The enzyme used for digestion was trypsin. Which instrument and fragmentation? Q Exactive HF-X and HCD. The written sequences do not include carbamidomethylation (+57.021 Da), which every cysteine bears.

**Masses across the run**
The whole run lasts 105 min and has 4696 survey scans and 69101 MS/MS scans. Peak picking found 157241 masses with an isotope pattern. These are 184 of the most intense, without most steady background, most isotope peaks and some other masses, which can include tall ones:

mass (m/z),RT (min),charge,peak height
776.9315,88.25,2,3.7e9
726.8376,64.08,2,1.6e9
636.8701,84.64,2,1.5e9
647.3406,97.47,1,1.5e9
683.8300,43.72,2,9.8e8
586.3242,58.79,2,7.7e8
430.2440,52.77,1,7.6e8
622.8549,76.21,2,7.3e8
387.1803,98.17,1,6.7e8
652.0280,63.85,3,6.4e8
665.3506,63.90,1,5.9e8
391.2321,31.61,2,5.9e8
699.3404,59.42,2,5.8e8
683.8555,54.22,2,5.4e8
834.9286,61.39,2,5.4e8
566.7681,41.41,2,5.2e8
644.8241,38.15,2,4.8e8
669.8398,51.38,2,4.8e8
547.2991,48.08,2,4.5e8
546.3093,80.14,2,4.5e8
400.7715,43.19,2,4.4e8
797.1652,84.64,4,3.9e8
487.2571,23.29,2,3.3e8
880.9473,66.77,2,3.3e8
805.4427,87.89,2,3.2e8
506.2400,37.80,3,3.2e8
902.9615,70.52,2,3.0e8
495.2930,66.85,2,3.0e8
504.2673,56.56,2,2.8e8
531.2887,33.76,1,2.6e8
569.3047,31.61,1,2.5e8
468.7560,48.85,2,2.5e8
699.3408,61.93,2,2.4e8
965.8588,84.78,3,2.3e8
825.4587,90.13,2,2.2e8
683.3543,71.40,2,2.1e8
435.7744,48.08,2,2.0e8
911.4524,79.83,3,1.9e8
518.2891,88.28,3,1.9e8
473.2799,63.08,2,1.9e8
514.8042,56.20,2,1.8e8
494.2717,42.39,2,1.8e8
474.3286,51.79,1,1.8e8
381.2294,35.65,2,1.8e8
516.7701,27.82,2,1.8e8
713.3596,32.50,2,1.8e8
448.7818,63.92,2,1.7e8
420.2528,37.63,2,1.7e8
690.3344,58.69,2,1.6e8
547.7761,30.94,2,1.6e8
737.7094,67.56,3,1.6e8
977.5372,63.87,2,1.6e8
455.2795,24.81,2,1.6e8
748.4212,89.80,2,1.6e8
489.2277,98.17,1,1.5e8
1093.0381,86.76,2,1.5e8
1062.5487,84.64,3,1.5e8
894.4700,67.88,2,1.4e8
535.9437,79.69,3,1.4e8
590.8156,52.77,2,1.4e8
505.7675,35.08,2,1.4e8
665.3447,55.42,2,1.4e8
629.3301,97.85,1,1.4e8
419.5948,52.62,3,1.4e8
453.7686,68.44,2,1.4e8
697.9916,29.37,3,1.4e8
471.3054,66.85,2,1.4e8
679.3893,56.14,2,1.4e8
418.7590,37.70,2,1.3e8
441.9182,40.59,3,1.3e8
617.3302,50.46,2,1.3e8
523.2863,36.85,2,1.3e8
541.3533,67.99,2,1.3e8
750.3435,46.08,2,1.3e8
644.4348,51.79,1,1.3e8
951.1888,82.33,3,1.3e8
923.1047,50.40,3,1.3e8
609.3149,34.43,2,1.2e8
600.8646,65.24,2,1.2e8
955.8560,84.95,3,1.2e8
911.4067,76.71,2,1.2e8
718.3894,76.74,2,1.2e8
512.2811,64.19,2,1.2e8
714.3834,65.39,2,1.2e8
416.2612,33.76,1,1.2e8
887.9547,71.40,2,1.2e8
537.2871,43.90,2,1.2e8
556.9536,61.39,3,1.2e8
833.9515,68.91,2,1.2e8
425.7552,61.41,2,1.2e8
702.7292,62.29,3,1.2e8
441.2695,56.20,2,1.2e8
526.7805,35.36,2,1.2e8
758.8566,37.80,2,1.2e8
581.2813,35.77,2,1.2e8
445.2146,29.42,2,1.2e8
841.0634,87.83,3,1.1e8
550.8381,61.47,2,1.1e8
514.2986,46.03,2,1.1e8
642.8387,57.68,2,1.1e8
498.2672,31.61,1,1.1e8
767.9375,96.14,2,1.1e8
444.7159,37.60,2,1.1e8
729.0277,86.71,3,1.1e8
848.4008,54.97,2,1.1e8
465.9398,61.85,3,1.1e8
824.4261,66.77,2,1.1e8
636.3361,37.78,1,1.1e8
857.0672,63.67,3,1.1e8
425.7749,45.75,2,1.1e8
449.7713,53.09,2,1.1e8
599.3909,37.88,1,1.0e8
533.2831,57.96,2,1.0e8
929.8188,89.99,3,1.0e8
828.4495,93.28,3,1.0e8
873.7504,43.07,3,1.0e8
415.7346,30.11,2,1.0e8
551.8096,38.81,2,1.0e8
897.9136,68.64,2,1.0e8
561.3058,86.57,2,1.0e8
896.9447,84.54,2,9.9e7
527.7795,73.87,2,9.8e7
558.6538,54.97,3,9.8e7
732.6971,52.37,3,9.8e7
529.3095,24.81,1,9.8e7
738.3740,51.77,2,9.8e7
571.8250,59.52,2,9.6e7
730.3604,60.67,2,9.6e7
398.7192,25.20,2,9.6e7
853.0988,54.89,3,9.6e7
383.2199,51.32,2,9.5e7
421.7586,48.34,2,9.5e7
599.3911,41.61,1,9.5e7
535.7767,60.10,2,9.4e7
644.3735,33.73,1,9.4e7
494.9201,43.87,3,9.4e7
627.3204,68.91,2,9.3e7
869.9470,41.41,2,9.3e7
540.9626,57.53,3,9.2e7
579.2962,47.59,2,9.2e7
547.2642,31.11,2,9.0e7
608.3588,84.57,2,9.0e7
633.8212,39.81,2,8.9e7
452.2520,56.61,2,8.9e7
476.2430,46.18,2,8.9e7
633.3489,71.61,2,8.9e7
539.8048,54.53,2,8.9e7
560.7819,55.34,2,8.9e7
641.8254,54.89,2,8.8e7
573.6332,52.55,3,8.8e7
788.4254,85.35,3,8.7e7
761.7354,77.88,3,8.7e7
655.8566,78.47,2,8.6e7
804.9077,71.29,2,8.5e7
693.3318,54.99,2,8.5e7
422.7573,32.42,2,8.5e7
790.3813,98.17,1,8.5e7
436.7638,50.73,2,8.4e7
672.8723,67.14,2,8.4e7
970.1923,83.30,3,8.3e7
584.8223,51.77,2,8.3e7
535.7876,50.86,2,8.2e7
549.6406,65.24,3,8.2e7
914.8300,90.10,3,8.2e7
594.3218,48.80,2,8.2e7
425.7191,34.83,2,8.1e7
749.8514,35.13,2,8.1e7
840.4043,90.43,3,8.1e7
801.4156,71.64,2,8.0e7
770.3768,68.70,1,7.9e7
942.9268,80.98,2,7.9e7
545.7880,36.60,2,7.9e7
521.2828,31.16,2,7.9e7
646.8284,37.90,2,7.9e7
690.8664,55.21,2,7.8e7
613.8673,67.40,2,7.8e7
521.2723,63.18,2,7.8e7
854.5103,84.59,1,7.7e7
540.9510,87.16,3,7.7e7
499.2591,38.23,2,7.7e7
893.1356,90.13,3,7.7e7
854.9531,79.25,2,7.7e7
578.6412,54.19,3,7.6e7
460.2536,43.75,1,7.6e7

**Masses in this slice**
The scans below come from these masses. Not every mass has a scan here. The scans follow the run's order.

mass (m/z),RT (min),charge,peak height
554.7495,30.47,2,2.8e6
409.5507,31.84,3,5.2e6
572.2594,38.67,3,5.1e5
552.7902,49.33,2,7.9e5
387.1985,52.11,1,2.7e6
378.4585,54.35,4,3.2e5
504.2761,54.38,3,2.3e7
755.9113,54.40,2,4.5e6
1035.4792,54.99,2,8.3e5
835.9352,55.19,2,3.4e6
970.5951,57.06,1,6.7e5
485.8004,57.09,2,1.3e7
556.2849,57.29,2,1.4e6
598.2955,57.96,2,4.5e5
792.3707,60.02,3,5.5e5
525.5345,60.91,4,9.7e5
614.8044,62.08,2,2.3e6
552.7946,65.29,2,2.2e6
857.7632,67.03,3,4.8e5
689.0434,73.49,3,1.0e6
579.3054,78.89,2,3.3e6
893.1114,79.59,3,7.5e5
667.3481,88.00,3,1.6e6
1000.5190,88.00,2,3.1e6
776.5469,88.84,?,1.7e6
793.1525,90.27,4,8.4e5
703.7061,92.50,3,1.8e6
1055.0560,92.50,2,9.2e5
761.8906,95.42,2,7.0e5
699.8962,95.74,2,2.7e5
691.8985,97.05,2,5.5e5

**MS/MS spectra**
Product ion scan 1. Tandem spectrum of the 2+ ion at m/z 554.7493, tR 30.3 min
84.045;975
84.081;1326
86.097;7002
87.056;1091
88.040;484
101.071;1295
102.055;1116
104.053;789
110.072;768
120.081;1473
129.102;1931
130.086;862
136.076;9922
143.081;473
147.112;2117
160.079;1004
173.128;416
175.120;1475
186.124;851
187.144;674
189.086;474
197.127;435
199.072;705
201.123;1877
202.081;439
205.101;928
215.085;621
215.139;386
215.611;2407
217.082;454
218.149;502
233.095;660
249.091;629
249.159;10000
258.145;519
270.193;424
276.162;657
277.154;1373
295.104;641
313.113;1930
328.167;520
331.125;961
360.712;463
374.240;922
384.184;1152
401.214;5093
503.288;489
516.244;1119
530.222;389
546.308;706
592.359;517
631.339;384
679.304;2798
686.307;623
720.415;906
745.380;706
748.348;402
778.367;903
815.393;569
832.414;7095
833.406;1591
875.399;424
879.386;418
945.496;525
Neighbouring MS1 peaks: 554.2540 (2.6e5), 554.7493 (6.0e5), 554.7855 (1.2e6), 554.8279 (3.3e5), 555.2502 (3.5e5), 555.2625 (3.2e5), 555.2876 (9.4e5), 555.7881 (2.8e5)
Putative peptide: ESNVYDPER (prob. 99%)
Fragment matches: 84.05 E-18 immonium; 87.06 N immonium; 88.04 D immonium; 102.06 a1; 136.08 Y immonium; 175.12 y1; 189.09 a2; 199.07 b2-18; 217.08 b2; 313.11 b3-18; 331.13 b3; 384.18 y3-17; 401.21 y3; 516.24 y4; 679.30 y5; 778.37 y6

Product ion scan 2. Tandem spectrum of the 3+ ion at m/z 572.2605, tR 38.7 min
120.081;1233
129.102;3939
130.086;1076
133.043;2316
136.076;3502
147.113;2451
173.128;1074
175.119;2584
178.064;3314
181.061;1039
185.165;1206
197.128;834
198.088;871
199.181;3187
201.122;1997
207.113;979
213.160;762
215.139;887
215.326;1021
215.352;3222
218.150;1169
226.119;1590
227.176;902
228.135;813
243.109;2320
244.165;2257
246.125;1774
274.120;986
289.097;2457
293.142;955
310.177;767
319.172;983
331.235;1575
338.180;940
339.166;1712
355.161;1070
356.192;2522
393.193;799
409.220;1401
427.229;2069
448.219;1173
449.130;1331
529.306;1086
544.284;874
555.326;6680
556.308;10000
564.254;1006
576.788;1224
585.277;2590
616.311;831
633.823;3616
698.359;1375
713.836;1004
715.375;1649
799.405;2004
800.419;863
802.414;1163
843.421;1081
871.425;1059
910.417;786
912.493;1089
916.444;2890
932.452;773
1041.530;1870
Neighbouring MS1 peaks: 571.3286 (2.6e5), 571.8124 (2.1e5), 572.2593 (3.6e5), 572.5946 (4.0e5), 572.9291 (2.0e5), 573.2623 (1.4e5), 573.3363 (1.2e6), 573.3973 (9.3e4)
Putative peptide: CQCPQELTLHQ[+0.9840]SGR (prob. 99%)
Fragment matches: 133.04 a1; 175.12 y1; 289.10 b2; 293.14 y5(2+); 319.17 y3; 355.16 internal-PQE; 448.22 y4; 449.13 b3; 576.79 y10-17(2+); 585.28 y5; 633.82 y11(2+); 698.36 y6; 713.84 y12(2+); 799.41 y7; 912.49 y8; 1041.53 y9

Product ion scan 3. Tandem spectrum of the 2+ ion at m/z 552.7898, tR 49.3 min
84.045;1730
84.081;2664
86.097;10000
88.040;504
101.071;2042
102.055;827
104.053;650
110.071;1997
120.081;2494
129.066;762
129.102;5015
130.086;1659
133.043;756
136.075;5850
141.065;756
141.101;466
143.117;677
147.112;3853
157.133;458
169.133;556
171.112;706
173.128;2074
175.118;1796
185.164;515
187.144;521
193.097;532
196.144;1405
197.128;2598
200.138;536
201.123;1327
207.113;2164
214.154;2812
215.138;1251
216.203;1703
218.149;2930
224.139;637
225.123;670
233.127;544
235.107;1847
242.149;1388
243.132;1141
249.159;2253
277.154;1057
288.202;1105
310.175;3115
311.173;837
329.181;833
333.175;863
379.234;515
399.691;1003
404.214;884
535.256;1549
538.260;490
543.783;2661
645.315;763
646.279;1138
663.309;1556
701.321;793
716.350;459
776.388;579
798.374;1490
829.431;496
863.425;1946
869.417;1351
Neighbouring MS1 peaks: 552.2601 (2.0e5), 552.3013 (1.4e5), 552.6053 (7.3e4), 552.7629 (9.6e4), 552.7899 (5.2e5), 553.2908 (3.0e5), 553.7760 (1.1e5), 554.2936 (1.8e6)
Putative peptide: QLSIQMAN[+0.9840]AK (prob. 99%)
Fragment matches: 84.05 Q-17 immonium; 84.08 K-17 immonium; 86.10 L/I immonium; 101.07 a1; 104.05 M immonium; 129.10 y1-18; 130.09 y1-17; 147.11 y1; 200.14 y2-18; 201.12 y2-17; 214.15 a2; 218.15 y2; 224.14 b2-18; 225.12 b2-17; 242.15 b2; 311.17 b3-18; 329.18 b3; 333.18 y3; 404.21 y4; 535.26 y5; 543.78 p-18(2+); 646.28 y6-17; 663.31 y6; 776.39 y7; 863.43 y8; 869.42 b8-18

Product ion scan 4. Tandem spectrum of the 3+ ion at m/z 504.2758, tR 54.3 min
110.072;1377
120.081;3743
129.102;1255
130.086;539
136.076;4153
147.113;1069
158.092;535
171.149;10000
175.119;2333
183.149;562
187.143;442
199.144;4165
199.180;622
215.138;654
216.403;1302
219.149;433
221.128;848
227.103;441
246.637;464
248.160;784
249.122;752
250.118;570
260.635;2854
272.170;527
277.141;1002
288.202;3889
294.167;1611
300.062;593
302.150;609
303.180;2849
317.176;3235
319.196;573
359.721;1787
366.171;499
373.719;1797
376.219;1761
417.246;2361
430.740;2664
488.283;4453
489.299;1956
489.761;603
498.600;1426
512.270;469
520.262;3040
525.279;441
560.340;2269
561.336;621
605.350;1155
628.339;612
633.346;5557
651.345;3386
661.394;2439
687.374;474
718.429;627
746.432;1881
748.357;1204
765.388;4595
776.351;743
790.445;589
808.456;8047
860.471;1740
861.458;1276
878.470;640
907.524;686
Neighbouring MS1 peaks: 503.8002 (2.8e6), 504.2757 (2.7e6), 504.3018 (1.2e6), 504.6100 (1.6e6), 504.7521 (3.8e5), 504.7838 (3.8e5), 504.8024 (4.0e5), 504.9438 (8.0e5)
Putative peptide: HRPELLNYAELR (prob. 99%)
Fragment matches: 110.07 H immonium; 136.08 Y immonium; 158.09 y1-17; 175.12 y1; 227.10 internal-PE; 260.64 b4(2+); 277.14 b2-17; 288.20 y2; 294.17 b2; 317.18 b5(2+); 373.72 b6(2+); 417.25 y3; 430.74 b7(2+); 488.28 y4; 498.60 p-17(3+); 512.27 b8(2+); 520.26 b4; 605.35 a5; 633.35 b5; 651.35 y5; 687.37 y11(2+); 746.43 b6; 748.36 y6-17; 765.39 y6; 860.47 b7; 878.47 y7

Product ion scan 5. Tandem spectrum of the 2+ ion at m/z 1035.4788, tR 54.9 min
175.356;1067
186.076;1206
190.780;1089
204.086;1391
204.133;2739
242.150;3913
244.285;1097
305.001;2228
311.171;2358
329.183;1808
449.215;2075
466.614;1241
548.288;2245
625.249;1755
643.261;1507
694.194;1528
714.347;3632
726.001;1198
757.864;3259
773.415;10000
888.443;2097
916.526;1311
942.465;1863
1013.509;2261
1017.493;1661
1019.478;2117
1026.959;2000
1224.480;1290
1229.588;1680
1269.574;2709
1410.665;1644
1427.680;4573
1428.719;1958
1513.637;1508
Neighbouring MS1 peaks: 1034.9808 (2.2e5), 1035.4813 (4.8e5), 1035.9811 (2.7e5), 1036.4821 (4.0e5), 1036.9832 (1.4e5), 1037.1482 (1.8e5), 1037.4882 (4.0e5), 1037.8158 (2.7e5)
Putative peptide: LQSVQDESYMDPSNLQSK picked at isotope +1 (prob. 90%)
Fragment matches: 242.15 b2; 311.17 b3-18; 329.18 b3; 773.42 y7; 888.44 y8; 1019.48 y9; 1269.57 y11; 1513.64 y13

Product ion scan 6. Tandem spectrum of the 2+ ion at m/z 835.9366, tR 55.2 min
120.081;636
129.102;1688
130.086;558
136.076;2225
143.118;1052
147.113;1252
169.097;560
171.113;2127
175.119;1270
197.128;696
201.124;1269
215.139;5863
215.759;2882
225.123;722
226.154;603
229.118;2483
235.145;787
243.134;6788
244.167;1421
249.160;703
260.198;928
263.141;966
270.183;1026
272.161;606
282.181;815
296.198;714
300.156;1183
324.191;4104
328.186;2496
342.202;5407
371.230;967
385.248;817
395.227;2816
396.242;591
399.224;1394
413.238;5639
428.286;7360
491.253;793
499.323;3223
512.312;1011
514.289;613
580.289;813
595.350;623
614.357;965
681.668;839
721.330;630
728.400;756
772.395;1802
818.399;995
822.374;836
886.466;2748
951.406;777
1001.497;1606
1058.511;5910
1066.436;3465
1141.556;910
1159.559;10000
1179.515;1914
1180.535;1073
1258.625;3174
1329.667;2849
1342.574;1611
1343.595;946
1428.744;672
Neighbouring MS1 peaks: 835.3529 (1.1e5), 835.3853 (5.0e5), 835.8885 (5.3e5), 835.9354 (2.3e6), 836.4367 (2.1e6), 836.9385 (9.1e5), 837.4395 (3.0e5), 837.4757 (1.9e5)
Putative peptide: EIVAVTGDGTNDAPALK (prob. 99%)
Fragment matches: 129.10 y1-18; 130.09 y1-17; 143.12 internal-VA-28; 147.11 y1; 169.10 internal-AP; 171.11 internal-VA; 201.12 internal-VT; 215.14 a2; 225.12 b2-18; 243.13 b2; 260.20 y2; 270.18 internal-VAV; 272.16 internal-AVT; 282.18 internal-PAL; 324.19 b3-18; 342.20 b3; 371.23 internal-VAVT; 385.25 a4; 395.23 b4-18; 413.24 b4; 428.29 y4; 499.32 y5; 512.31 b5; 580.29 y12(2+); 595.35 b6-18; 614.36 y6; 728.40 y7; 886.47 y9; 1001.50 y10; 1058.51 y11; 1141.56 y12-18; 1159.56 y12; 1258.63 y13; 1329.67 y14; 1428.74 y15

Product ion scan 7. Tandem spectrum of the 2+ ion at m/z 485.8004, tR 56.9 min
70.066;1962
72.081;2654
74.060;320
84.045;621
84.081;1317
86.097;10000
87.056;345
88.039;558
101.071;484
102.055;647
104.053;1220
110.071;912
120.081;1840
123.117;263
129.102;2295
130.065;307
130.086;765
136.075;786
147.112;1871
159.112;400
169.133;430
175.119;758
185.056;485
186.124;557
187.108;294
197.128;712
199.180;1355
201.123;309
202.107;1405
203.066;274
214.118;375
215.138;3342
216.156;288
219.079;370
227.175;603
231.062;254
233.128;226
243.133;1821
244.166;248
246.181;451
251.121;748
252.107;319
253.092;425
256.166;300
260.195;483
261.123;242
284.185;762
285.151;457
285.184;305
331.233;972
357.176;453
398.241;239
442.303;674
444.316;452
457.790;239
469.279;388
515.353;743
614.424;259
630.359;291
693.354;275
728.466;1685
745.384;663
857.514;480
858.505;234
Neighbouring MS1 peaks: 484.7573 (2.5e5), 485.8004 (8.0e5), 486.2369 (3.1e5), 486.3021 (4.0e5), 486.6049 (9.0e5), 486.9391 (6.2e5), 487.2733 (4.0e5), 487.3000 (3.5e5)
Putative peptide: LENVAIALK (prob. 99%)
Fragment matches: 72.08 V immonium; 84.05 E-18 immonium; 84.08 K-17 immonium; 86.10 L/I immonium; 87.06 N immonium; 102.06 E immonium; 129.10 y1-18; 130.09 y1-17; 147.11 y1; 186.12 internal-NV-28; 214.12 internal-NV; 215.14 a2; 243.13 b2; 256.17 internal-AIA; 260.20 y2; 331.23 y3; 357.18 b3; 398.24 internal-NVAI; 444.32 y4; 515.35 y5; 614.42 y6; 728.47 y7; 857.51 y8

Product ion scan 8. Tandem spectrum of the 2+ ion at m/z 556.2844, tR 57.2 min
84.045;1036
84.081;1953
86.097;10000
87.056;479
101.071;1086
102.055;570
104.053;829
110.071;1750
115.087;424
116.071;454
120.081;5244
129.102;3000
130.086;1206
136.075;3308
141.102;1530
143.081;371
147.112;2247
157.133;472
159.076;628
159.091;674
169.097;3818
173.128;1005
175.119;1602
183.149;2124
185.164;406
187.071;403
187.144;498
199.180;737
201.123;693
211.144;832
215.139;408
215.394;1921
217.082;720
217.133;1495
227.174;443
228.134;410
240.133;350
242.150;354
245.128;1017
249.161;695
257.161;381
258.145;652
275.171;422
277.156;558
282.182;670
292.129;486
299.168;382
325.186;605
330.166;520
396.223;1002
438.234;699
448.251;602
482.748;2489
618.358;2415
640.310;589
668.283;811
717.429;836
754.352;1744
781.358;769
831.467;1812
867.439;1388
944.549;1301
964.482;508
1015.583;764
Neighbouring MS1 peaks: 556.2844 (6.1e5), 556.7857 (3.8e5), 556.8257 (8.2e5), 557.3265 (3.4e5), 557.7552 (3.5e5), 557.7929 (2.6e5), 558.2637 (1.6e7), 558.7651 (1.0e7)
Putative peptide: FPLNAMYQK (prob. 99%)
Fragment matches: 84.05 Q-17 immonium; 84.08 K-17 immonium; 86.10 L/I immonium; 87.06 N immonium; 101.07 Q immonium; 104.05 M immonium; 120.08 F immonium; 129.10 y1-18; 130.09 y1-17; 136.08 Y immonium; 147.11 y1; 183.15 internal-PL-28; 211.14 internal-PL; 217.13 a2; 228.13 internal-LN; 245.13 b2; 257.16 y2-18; 258.15 y2-17; 275.17 y2; 292.13 internal-YQ; 299.17 internal-LNA; 325.19 internal-PLN; 396.22 internal-PLNA; 438.23 y3; 482.75 y8(2+); 640.31 y5; 754.35 y6; 867.44 y7; 964.48 y8

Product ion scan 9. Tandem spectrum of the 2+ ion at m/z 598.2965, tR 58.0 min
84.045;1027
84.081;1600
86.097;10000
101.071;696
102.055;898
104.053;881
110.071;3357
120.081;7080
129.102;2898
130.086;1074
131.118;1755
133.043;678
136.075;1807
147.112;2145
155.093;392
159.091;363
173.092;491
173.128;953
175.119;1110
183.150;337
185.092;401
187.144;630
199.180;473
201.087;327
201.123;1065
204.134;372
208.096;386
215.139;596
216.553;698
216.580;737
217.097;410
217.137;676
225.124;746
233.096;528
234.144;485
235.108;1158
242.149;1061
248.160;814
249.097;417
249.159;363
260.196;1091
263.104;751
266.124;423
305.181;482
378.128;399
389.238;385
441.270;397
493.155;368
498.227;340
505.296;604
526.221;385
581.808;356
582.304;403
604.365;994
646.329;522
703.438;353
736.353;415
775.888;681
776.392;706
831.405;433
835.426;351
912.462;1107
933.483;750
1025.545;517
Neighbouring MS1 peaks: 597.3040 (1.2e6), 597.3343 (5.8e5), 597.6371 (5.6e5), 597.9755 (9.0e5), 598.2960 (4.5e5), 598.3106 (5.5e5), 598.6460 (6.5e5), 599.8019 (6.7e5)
Putative peptide: FDDDVVSLASK (prob. 99%)
Fragment matches: 84.08 K-17 immonium; 86.10 L/I immonium; 120.08 F immonium; 129.10 y1-18; 130.09 y1-17; 147.11 y1; 173.13 internal-SL-28; 201.12 internal-SL; 234.14 y2; 235.11 a2; 263.10 b2; 305.18 y3; 378.13 b3; 493.16 b4; 505.30 y5; 604.37 y6; 703.44 y7; 933.48 y9

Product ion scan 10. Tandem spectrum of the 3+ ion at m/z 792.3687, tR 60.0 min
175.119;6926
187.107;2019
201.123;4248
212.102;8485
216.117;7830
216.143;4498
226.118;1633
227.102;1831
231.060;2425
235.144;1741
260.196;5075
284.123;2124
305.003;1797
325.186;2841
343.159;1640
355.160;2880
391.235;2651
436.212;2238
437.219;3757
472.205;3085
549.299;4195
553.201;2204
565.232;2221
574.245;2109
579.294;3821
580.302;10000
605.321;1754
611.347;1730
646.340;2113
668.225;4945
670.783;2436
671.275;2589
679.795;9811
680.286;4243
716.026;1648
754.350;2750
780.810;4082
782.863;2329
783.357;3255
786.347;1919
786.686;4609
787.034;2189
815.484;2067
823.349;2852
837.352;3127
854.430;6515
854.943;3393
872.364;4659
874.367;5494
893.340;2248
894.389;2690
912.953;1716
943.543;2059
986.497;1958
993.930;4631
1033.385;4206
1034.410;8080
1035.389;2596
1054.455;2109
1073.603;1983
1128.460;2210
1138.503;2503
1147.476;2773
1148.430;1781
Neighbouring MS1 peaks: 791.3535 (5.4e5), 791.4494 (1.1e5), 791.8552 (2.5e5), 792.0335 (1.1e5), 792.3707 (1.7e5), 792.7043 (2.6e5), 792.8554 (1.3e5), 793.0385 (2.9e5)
Putative peptide: DDANHDPQWSHEQIIEAELK (prob. 99%)
Fragment matches: 231.06 b2; 260.20 y2; 553.20 b5; 605.32 y10(2+); 668.23 b6; 780.81 b13(2+); 786.69 p-17(3+); 815.48 y7; 837.35 b14(2+); 854.43 y14(2+); 893.34 b8; 943.54 y8; 993.93 b17(2+); 1148.43 b10-18

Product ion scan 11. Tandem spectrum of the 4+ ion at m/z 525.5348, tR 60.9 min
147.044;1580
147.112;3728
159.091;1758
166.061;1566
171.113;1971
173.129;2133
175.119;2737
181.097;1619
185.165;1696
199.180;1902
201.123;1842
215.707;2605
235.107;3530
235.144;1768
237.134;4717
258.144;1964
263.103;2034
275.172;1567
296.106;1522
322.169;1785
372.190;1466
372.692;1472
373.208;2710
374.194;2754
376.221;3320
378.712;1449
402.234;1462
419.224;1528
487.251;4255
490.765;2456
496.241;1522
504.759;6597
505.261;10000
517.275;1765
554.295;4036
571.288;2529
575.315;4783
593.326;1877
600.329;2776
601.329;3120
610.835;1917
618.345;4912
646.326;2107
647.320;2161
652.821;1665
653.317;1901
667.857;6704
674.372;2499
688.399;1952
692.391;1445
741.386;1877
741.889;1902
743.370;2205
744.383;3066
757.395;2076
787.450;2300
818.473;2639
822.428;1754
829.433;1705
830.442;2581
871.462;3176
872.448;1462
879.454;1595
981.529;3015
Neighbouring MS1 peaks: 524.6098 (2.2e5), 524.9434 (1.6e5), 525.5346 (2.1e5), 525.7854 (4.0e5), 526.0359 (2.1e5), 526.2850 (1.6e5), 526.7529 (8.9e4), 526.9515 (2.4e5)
Putative peptide: VHHLNNVGHVLNFLETQK (prob. 99%)
Fragment matches: 147.11 y1; 237.13 b2; 258.14 y2-17; 275.17 y2; 374.19 b3; 376.22 y3; 487.25 y4-18; 496.24 b9-17(2+); 504.76 b9(2+); 505.26 y4; 554.30 b10(2+); 575.32 b15(3+); 600.33 y5-18; 601.33 b5; 610.84 b11(2+); 618.35 y5; 667.86 b12(2+); 741.39 b13(2+); 741.89 b13(2+) isotope; 871.46 b8; 879.45 y7

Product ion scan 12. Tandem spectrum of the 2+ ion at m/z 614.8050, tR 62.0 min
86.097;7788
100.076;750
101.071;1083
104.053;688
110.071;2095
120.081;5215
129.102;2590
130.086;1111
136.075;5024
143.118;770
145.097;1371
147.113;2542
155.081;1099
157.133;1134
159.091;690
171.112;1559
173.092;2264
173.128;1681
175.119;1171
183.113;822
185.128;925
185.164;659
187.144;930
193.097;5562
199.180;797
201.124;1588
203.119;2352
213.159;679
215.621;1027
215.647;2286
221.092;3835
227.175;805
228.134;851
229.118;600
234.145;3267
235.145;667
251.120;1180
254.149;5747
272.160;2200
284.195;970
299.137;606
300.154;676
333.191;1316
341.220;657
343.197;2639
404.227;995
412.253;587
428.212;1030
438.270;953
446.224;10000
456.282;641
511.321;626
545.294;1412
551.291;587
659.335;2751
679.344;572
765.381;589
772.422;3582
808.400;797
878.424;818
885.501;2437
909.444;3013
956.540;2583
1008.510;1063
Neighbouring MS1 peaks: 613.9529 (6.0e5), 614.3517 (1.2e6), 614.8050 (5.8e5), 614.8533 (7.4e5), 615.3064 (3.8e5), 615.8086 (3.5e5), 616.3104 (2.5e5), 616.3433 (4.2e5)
Putative peptide: GYVTEQFAWK (prob. 99%)
Fragment matches: 101.07 Q immonium; 120.08 F immonium; 129.10 y1-18; 130.09 y1-17; 136.08 Y immonium; 147.11 y1; 159.09 W immonium; 193.10 a2; 221.09 b2; 333.19 y2; 404.23 y3; 446.22 y7-18(2+); 551.29 y4; 679.34 y5; 808.40 y6; 909.44 y7; 1008.51 y8
Probably co-isolated: ATVALLNVPDSK (2+, m/z 614.35): 173.09 b2; 234.15 y2; 272.16 b3; 343.20 b4; 456.28 b5; 545.29 y5; 659.34 y6; 772.42 y7; 885.50 y8; 956.54 y9

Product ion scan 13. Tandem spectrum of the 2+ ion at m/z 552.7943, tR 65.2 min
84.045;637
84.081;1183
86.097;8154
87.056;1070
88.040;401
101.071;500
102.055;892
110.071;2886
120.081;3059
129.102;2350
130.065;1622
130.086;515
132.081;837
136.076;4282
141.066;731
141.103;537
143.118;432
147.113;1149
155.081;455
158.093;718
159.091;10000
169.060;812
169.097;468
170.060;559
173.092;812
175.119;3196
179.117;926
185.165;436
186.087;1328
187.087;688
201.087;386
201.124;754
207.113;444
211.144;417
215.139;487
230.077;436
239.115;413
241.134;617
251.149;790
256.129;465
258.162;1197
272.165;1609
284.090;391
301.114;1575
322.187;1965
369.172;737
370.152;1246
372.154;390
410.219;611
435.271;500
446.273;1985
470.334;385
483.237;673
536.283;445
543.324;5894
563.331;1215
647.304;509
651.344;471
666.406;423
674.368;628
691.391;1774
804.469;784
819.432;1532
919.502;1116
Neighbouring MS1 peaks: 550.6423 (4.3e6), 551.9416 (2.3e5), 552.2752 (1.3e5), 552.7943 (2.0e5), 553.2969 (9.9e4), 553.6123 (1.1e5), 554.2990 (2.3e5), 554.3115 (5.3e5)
Putative peptide: ANDLQQLFR (prob. 99%)
Fragment matches: 84.05 Q-17 immonium; 86.10 L/I immonium; 87.06 N immonium; 88.04 D immonium; 101.07 Q immonium; 120.08 F immonium; 158.09 a2; 169.06 b2-17; 175.12 y1; 186.09 b2; 284.09 b3-17; 301.11 b3; 322.19 y2; 435.27 y3; 563.33 y4; 674.37 y5-17; 691.39 y5; 804.47 y6; 919.50 y7

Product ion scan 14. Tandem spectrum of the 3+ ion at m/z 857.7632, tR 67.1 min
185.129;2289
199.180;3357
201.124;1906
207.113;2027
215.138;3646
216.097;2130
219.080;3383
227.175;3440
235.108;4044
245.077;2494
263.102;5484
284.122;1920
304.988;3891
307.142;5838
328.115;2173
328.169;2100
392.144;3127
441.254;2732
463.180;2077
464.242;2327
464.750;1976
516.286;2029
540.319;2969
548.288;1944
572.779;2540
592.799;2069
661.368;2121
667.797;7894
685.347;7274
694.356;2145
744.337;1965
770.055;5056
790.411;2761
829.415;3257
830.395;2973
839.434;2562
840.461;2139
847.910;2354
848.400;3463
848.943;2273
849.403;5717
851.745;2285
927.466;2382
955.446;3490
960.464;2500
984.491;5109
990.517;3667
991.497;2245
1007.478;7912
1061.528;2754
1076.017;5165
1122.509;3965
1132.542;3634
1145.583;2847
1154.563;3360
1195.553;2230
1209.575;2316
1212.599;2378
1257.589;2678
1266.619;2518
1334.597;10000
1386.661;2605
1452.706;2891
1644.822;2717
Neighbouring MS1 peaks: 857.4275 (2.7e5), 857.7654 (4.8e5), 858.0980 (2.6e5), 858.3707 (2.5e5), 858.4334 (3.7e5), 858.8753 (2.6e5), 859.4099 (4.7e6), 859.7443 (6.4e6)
Putative peptide: FN[+0.9840]EAQTRPQALESLGHEIQLCK picked at isotope +1 (prob. 90%)
Fragment matches: 235.11 a2; 263.10 b2; 307.14 y2; 392.14 b3; 463.18 b4; 464.24 y7(2+); 548.29 y4; 572.78 b10(2+); 592.80 y10(2+); 661.37 y5; 770.06 y20(3+); 790.41 y6; 848.40 b7; 849.40 b7 isotope; 851.75 p-17(3+); 927.47 y7; 955.45 b17(2+); 984.49 y8; 990.52 y17(2+); 1076.02 b19(2+); 1145.58 y20-18(2+); 1212.60 b21(2+); 1386.66 b12

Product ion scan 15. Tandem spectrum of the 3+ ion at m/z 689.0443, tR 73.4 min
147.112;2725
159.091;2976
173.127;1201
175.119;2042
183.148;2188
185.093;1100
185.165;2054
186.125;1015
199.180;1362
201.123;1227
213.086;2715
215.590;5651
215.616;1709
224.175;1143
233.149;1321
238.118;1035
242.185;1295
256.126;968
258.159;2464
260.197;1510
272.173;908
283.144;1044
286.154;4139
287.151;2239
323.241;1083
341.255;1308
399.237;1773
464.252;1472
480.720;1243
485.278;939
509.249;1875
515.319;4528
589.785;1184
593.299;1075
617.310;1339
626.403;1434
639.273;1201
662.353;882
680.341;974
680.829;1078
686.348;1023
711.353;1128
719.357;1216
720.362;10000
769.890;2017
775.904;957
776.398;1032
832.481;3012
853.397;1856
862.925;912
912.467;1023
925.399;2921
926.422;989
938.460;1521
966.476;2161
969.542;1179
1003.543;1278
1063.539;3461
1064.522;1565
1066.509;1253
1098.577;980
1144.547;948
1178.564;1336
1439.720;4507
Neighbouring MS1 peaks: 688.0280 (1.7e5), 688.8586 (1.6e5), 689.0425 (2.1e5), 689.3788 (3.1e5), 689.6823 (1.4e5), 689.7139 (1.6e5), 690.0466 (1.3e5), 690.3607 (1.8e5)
Putative peptide: not identified

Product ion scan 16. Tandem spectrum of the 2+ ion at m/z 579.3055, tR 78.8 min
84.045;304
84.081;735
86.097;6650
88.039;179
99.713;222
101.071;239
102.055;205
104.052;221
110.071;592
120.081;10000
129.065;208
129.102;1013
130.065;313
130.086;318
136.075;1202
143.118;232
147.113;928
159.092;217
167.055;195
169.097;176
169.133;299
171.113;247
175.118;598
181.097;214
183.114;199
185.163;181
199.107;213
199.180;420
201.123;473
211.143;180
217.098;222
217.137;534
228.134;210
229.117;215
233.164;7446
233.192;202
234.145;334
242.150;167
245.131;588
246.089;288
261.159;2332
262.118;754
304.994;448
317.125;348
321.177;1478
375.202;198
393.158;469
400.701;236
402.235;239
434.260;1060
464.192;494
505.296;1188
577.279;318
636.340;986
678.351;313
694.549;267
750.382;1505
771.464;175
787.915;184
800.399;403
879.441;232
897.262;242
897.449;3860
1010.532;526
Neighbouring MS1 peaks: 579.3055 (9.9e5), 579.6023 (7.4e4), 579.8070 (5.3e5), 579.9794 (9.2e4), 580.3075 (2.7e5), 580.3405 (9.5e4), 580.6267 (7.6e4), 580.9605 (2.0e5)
Putative peptide: FLFNMALSSK (prob. 99%)
Fragment matches: 84.08 K-17 immonium; 86.10 L/I immonium; 104.05 M immonium; 120.08 F immonium; 129.10 y1-18; 130.09 y1-17; 147.11 y1; 183.11 internal-LS-18; 201.12 internal-LS; 233.16 a2; 234.15 y2; 246.09 internal-NM; 261.16 b2; 262.12 internal-FN; 317.13 internal-NMA; 321.18 y3; 375.20 internal-LFN; 393.16 internal-FNM; 434.26 y4; 505.30 y5; 636.34 y6; 750.38 y7; 879.44 y8-18; 897.45 y8; 1010.53 y9

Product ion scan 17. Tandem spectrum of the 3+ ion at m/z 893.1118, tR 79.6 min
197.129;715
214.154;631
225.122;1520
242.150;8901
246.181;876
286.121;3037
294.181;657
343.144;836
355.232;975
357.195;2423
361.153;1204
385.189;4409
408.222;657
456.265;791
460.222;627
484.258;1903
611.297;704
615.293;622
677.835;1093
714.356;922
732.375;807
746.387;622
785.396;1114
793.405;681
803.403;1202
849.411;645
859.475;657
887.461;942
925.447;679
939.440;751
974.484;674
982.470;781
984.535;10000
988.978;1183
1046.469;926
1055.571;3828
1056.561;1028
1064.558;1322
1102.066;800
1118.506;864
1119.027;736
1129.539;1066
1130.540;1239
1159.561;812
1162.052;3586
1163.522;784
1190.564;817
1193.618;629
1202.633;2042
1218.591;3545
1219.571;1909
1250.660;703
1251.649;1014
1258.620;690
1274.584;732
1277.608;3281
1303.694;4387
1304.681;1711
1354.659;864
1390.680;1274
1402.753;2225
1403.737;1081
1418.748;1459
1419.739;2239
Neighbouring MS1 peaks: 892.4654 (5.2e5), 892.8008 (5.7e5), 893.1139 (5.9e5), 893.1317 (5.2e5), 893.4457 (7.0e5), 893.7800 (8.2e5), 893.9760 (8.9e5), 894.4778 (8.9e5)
Putative peptide: LQISCVVEDDKISTDDLEEEIVK (prob. 90%)
Fragment matches: 214.15 a2; 225.12 b2-17; 242.15 b2; 246.18 y2; 343.14 internal-ISC-18; 355.23 b3; 361.15 internal-ISC; 460.22 internal-ISCV; 746.39 y6; 859.48 y7; 939.44 y16(2+); 988.98 y17(2+); 1162.05 y20(2+); 1190.56 y10; 1218.59 y21(2+); 1277.61 y11; 1390.68 y12

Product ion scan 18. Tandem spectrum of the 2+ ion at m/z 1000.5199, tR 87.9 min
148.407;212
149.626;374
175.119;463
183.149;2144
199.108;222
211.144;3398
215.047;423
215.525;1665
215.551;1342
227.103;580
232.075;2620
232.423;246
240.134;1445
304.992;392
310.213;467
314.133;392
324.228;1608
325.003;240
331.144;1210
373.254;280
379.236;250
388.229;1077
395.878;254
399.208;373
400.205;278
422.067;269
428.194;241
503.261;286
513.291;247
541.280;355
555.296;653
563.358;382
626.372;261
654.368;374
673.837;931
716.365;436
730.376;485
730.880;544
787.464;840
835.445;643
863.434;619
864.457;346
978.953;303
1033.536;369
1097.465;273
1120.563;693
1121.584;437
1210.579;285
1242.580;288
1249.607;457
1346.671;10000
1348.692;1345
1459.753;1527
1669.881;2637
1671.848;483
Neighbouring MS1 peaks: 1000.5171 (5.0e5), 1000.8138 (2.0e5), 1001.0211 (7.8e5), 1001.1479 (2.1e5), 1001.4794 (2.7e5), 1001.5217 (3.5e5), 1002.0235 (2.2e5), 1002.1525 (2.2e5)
Putative peptide: ACVPILPESGLFNVDNVR (prob. 99%)
Fragment matches: 175.12 y1; 183.15 internal-PI-28; 199.11 internal-PE-28; 211.14 internal-PI; 227.10 internal-PE; 232.08 b2; 310.21 internal-VPI; 314.13 internal-PES; 324.23 internal-PIL; 331.14 b3; 388.23 y3; 428.19 b4; 503.26 y4; 541.28 b5; 654.37 b6; 673.84 y12(2+); 716.37 y6; 730.38 y13(2+); 730.88 y13(2+) isotope; 835.45 y15(2+); 863.43 y7; 1033.54 y9; 1120.56 y10; 1249.61 y11; 1346.67 y12; 1459.75 y13; 1669.88 y15

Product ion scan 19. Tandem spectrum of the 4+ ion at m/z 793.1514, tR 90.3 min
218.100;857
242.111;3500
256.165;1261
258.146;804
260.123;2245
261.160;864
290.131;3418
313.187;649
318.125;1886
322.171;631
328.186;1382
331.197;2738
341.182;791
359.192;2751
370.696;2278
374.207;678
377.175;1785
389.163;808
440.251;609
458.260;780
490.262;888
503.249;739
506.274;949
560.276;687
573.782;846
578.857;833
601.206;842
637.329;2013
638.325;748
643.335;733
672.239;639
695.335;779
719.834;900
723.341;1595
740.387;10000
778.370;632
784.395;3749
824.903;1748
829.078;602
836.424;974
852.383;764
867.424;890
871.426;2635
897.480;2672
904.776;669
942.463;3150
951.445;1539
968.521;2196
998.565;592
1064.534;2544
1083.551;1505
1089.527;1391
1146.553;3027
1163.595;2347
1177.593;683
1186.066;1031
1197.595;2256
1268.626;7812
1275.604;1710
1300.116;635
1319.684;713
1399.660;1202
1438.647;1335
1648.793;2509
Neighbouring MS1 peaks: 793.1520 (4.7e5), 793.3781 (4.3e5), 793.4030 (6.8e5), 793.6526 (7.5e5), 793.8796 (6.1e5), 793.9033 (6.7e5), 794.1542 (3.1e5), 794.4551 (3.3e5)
Putative peptide: no reliable match

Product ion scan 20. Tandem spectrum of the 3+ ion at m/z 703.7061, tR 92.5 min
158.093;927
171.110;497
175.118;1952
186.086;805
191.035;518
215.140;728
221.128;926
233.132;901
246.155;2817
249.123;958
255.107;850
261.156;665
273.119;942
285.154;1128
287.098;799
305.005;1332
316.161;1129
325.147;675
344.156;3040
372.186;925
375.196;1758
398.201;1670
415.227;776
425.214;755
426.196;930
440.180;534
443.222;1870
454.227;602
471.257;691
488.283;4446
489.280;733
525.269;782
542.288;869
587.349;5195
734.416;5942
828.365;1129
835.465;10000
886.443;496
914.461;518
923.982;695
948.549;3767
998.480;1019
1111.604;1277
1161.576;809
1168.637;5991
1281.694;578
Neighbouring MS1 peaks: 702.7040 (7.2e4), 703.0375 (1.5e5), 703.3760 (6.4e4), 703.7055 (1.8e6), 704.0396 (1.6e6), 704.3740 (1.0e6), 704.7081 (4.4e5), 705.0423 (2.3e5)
Putative peptide: GTNAVVGDNIGYITFVLEAR (prob. 99%)
Fragment matches: 158.09 y1-17; 171.11 internal-AV; 175.12 y1; 186.09 internal-NA; 215.14 internal-IT; 221.13 internal-TF-28; 246.16 y2; 249.12 internal-TF; 255.11 b3-18; 273.12 b3; 285.15 internal-NAV; 287.10 internal-GDN; 316.16 a4; 344.16 b4; 375.20 y3; 415.23 a5; 425.21 b5-18; 426.20 b5-17; 443.22 b5; 471.26 y4-17; 488.28 y4; 525.27 b6-17; 542.29 b6; 587.35 y5; 734.42 y6; 835.47 y7; 948.55 y8; 998.48 b11; 1111.60 y9; 1168.64 y10

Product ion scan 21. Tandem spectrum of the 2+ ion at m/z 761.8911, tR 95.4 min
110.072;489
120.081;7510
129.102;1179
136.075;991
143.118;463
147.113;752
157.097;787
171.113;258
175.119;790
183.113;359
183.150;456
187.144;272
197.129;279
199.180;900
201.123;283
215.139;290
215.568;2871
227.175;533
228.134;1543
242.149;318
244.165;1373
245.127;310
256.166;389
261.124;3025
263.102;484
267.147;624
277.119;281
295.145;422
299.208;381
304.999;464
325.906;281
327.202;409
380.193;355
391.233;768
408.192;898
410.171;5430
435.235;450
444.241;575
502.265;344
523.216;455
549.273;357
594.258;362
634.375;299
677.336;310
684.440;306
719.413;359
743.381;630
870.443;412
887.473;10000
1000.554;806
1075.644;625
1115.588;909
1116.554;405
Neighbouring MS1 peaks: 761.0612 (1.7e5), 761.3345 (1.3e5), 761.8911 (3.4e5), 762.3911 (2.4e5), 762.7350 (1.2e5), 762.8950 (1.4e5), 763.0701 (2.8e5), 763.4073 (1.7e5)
Putative peptide: [+42.0106]-AFFDIPLQNPYR (prob. 99%)
Fragment matches: 120.08 F immonium; 136.08 Y immonium; 175.12 y1; 242.15 internal-LQ; 261.12 b2; 263.10 internal-FD; 267.15 internal-FF-28; 295.15 internal-FF; 380.19 a3; 408.19 b3; 410.17 internal-FFD; 435.24 y3; 444.24 y7(2+); 523.22 b4; 549.27 y4; 677.34 y5; 870.44 y7-17; 887.47 y7; 1000.55 y8; 1115.59 y9

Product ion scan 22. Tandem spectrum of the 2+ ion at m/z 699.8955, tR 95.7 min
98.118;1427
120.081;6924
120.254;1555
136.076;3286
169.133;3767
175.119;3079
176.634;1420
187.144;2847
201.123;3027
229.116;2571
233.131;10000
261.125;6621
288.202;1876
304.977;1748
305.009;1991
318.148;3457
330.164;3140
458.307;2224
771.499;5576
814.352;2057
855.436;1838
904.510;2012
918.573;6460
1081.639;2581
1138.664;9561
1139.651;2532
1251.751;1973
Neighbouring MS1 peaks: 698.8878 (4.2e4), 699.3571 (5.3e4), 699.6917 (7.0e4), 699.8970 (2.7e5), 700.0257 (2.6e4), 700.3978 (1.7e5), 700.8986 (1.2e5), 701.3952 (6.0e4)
Putative peptide: M[+15.9949]LGYFSLIGLLR (prob. 99%)
Fragment matches: 120.08 F immonium; 136.08 Y immonium; 175.12 y1; 201.12 internal-SL; 233.13 a2; 261.13 b2; 288.20 y2; 318.15 b3; 458.31 y4; 771.50 y7; 918.57 y8; 1081.64 y9; 1138.66 y10; 1251.75 y11

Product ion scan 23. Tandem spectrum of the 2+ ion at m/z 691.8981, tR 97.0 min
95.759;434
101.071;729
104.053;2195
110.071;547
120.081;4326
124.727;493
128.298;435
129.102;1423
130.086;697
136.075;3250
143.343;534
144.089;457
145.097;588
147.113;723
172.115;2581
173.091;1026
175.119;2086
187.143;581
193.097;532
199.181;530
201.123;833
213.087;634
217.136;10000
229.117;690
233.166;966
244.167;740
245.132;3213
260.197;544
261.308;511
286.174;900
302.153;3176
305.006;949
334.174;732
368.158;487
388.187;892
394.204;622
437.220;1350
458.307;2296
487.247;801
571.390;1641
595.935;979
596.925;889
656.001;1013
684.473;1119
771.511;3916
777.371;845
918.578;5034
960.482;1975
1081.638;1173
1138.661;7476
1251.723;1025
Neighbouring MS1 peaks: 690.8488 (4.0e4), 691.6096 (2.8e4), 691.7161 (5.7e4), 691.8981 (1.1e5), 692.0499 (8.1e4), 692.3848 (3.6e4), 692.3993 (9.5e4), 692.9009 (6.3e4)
Compared with scan 22, this peptide measures about 15.99 Da lighter. Shared peaks include scan 22's y1, y4, y7, y8, y9 and y10. Shifted by that mass: scan 22's b2 to 245.13, b3 to 302.15.
Putative peptide: MLGYFSLIGLLR (prob. 99%)
Fragment matches: 104.05 M immonium; 120.08 F immonium; 136.08 Y immonium; 175.12 y1; 201.12 internal-SL; 217.14 a2; 245.13 b2; 302.15 b3; 334.17 internal-LGY; 368.16 internal-GYF; 458.31 y4; 571.39 y5; 684.47 y6; 771.51 y7; 918.58 y8; 1081.64 y9; 1138.66 y10

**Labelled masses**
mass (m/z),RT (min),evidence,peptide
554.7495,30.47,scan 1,ESNVYDPER
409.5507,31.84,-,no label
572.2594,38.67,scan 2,CQCPQELTLHQ[+0.9840]SGR
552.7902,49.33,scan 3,QLSIQMAN[+0.9840]AK
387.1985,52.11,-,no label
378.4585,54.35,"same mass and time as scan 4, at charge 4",HRPELLNYAELR
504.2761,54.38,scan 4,HRPELLNYAELR
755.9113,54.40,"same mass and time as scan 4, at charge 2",HRPELLNYAELR
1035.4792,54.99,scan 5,LQSVQDESYMDPSNLQSK picked at isotope +1
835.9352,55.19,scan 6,EIVAVTGDGTNDAPALK
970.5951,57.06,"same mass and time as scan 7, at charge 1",LENVAIALK
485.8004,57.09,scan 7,LENVAIALK
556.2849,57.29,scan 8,FPLNAMYQK
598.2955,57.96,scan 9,FDDDVVSLASK
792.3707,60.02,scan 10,DDANHDPQWSHEQIIEAELK
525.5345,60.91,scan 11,VHHLNNVGHVLNFLETQK
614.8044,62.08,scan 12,GYVTEQFAWK
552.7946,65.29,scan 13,ANDLQQLFR
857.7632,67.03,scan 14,FN[+0.9840]EAQTRPQALESLGHEIQLCK picked at isotope +1
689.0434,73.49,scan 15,no label
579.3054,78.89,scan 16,FLFNMALSSK
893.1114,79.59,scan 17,LQISCVVEDDKISTDDLEEEIVK
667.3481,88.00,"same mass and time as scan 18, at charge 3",ACVPILPESGLFNVDNVR
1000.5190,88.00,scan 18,ACVPILPESGLFNVDNVR
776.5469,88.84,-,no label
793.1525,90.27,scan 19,no label
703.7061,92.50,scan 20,GTNAVVGDNIGYITFVLEAR
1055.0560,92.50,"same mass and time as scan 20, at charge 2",GTNAVVGDNIGYITFVLEAR
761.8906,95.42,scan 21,[+42.0106]-AFFDIPLQNPYR
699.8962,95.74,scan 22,M[+15.9949]LGYFSLIGLLR
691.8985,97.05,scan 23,MLGYFSLIGLLR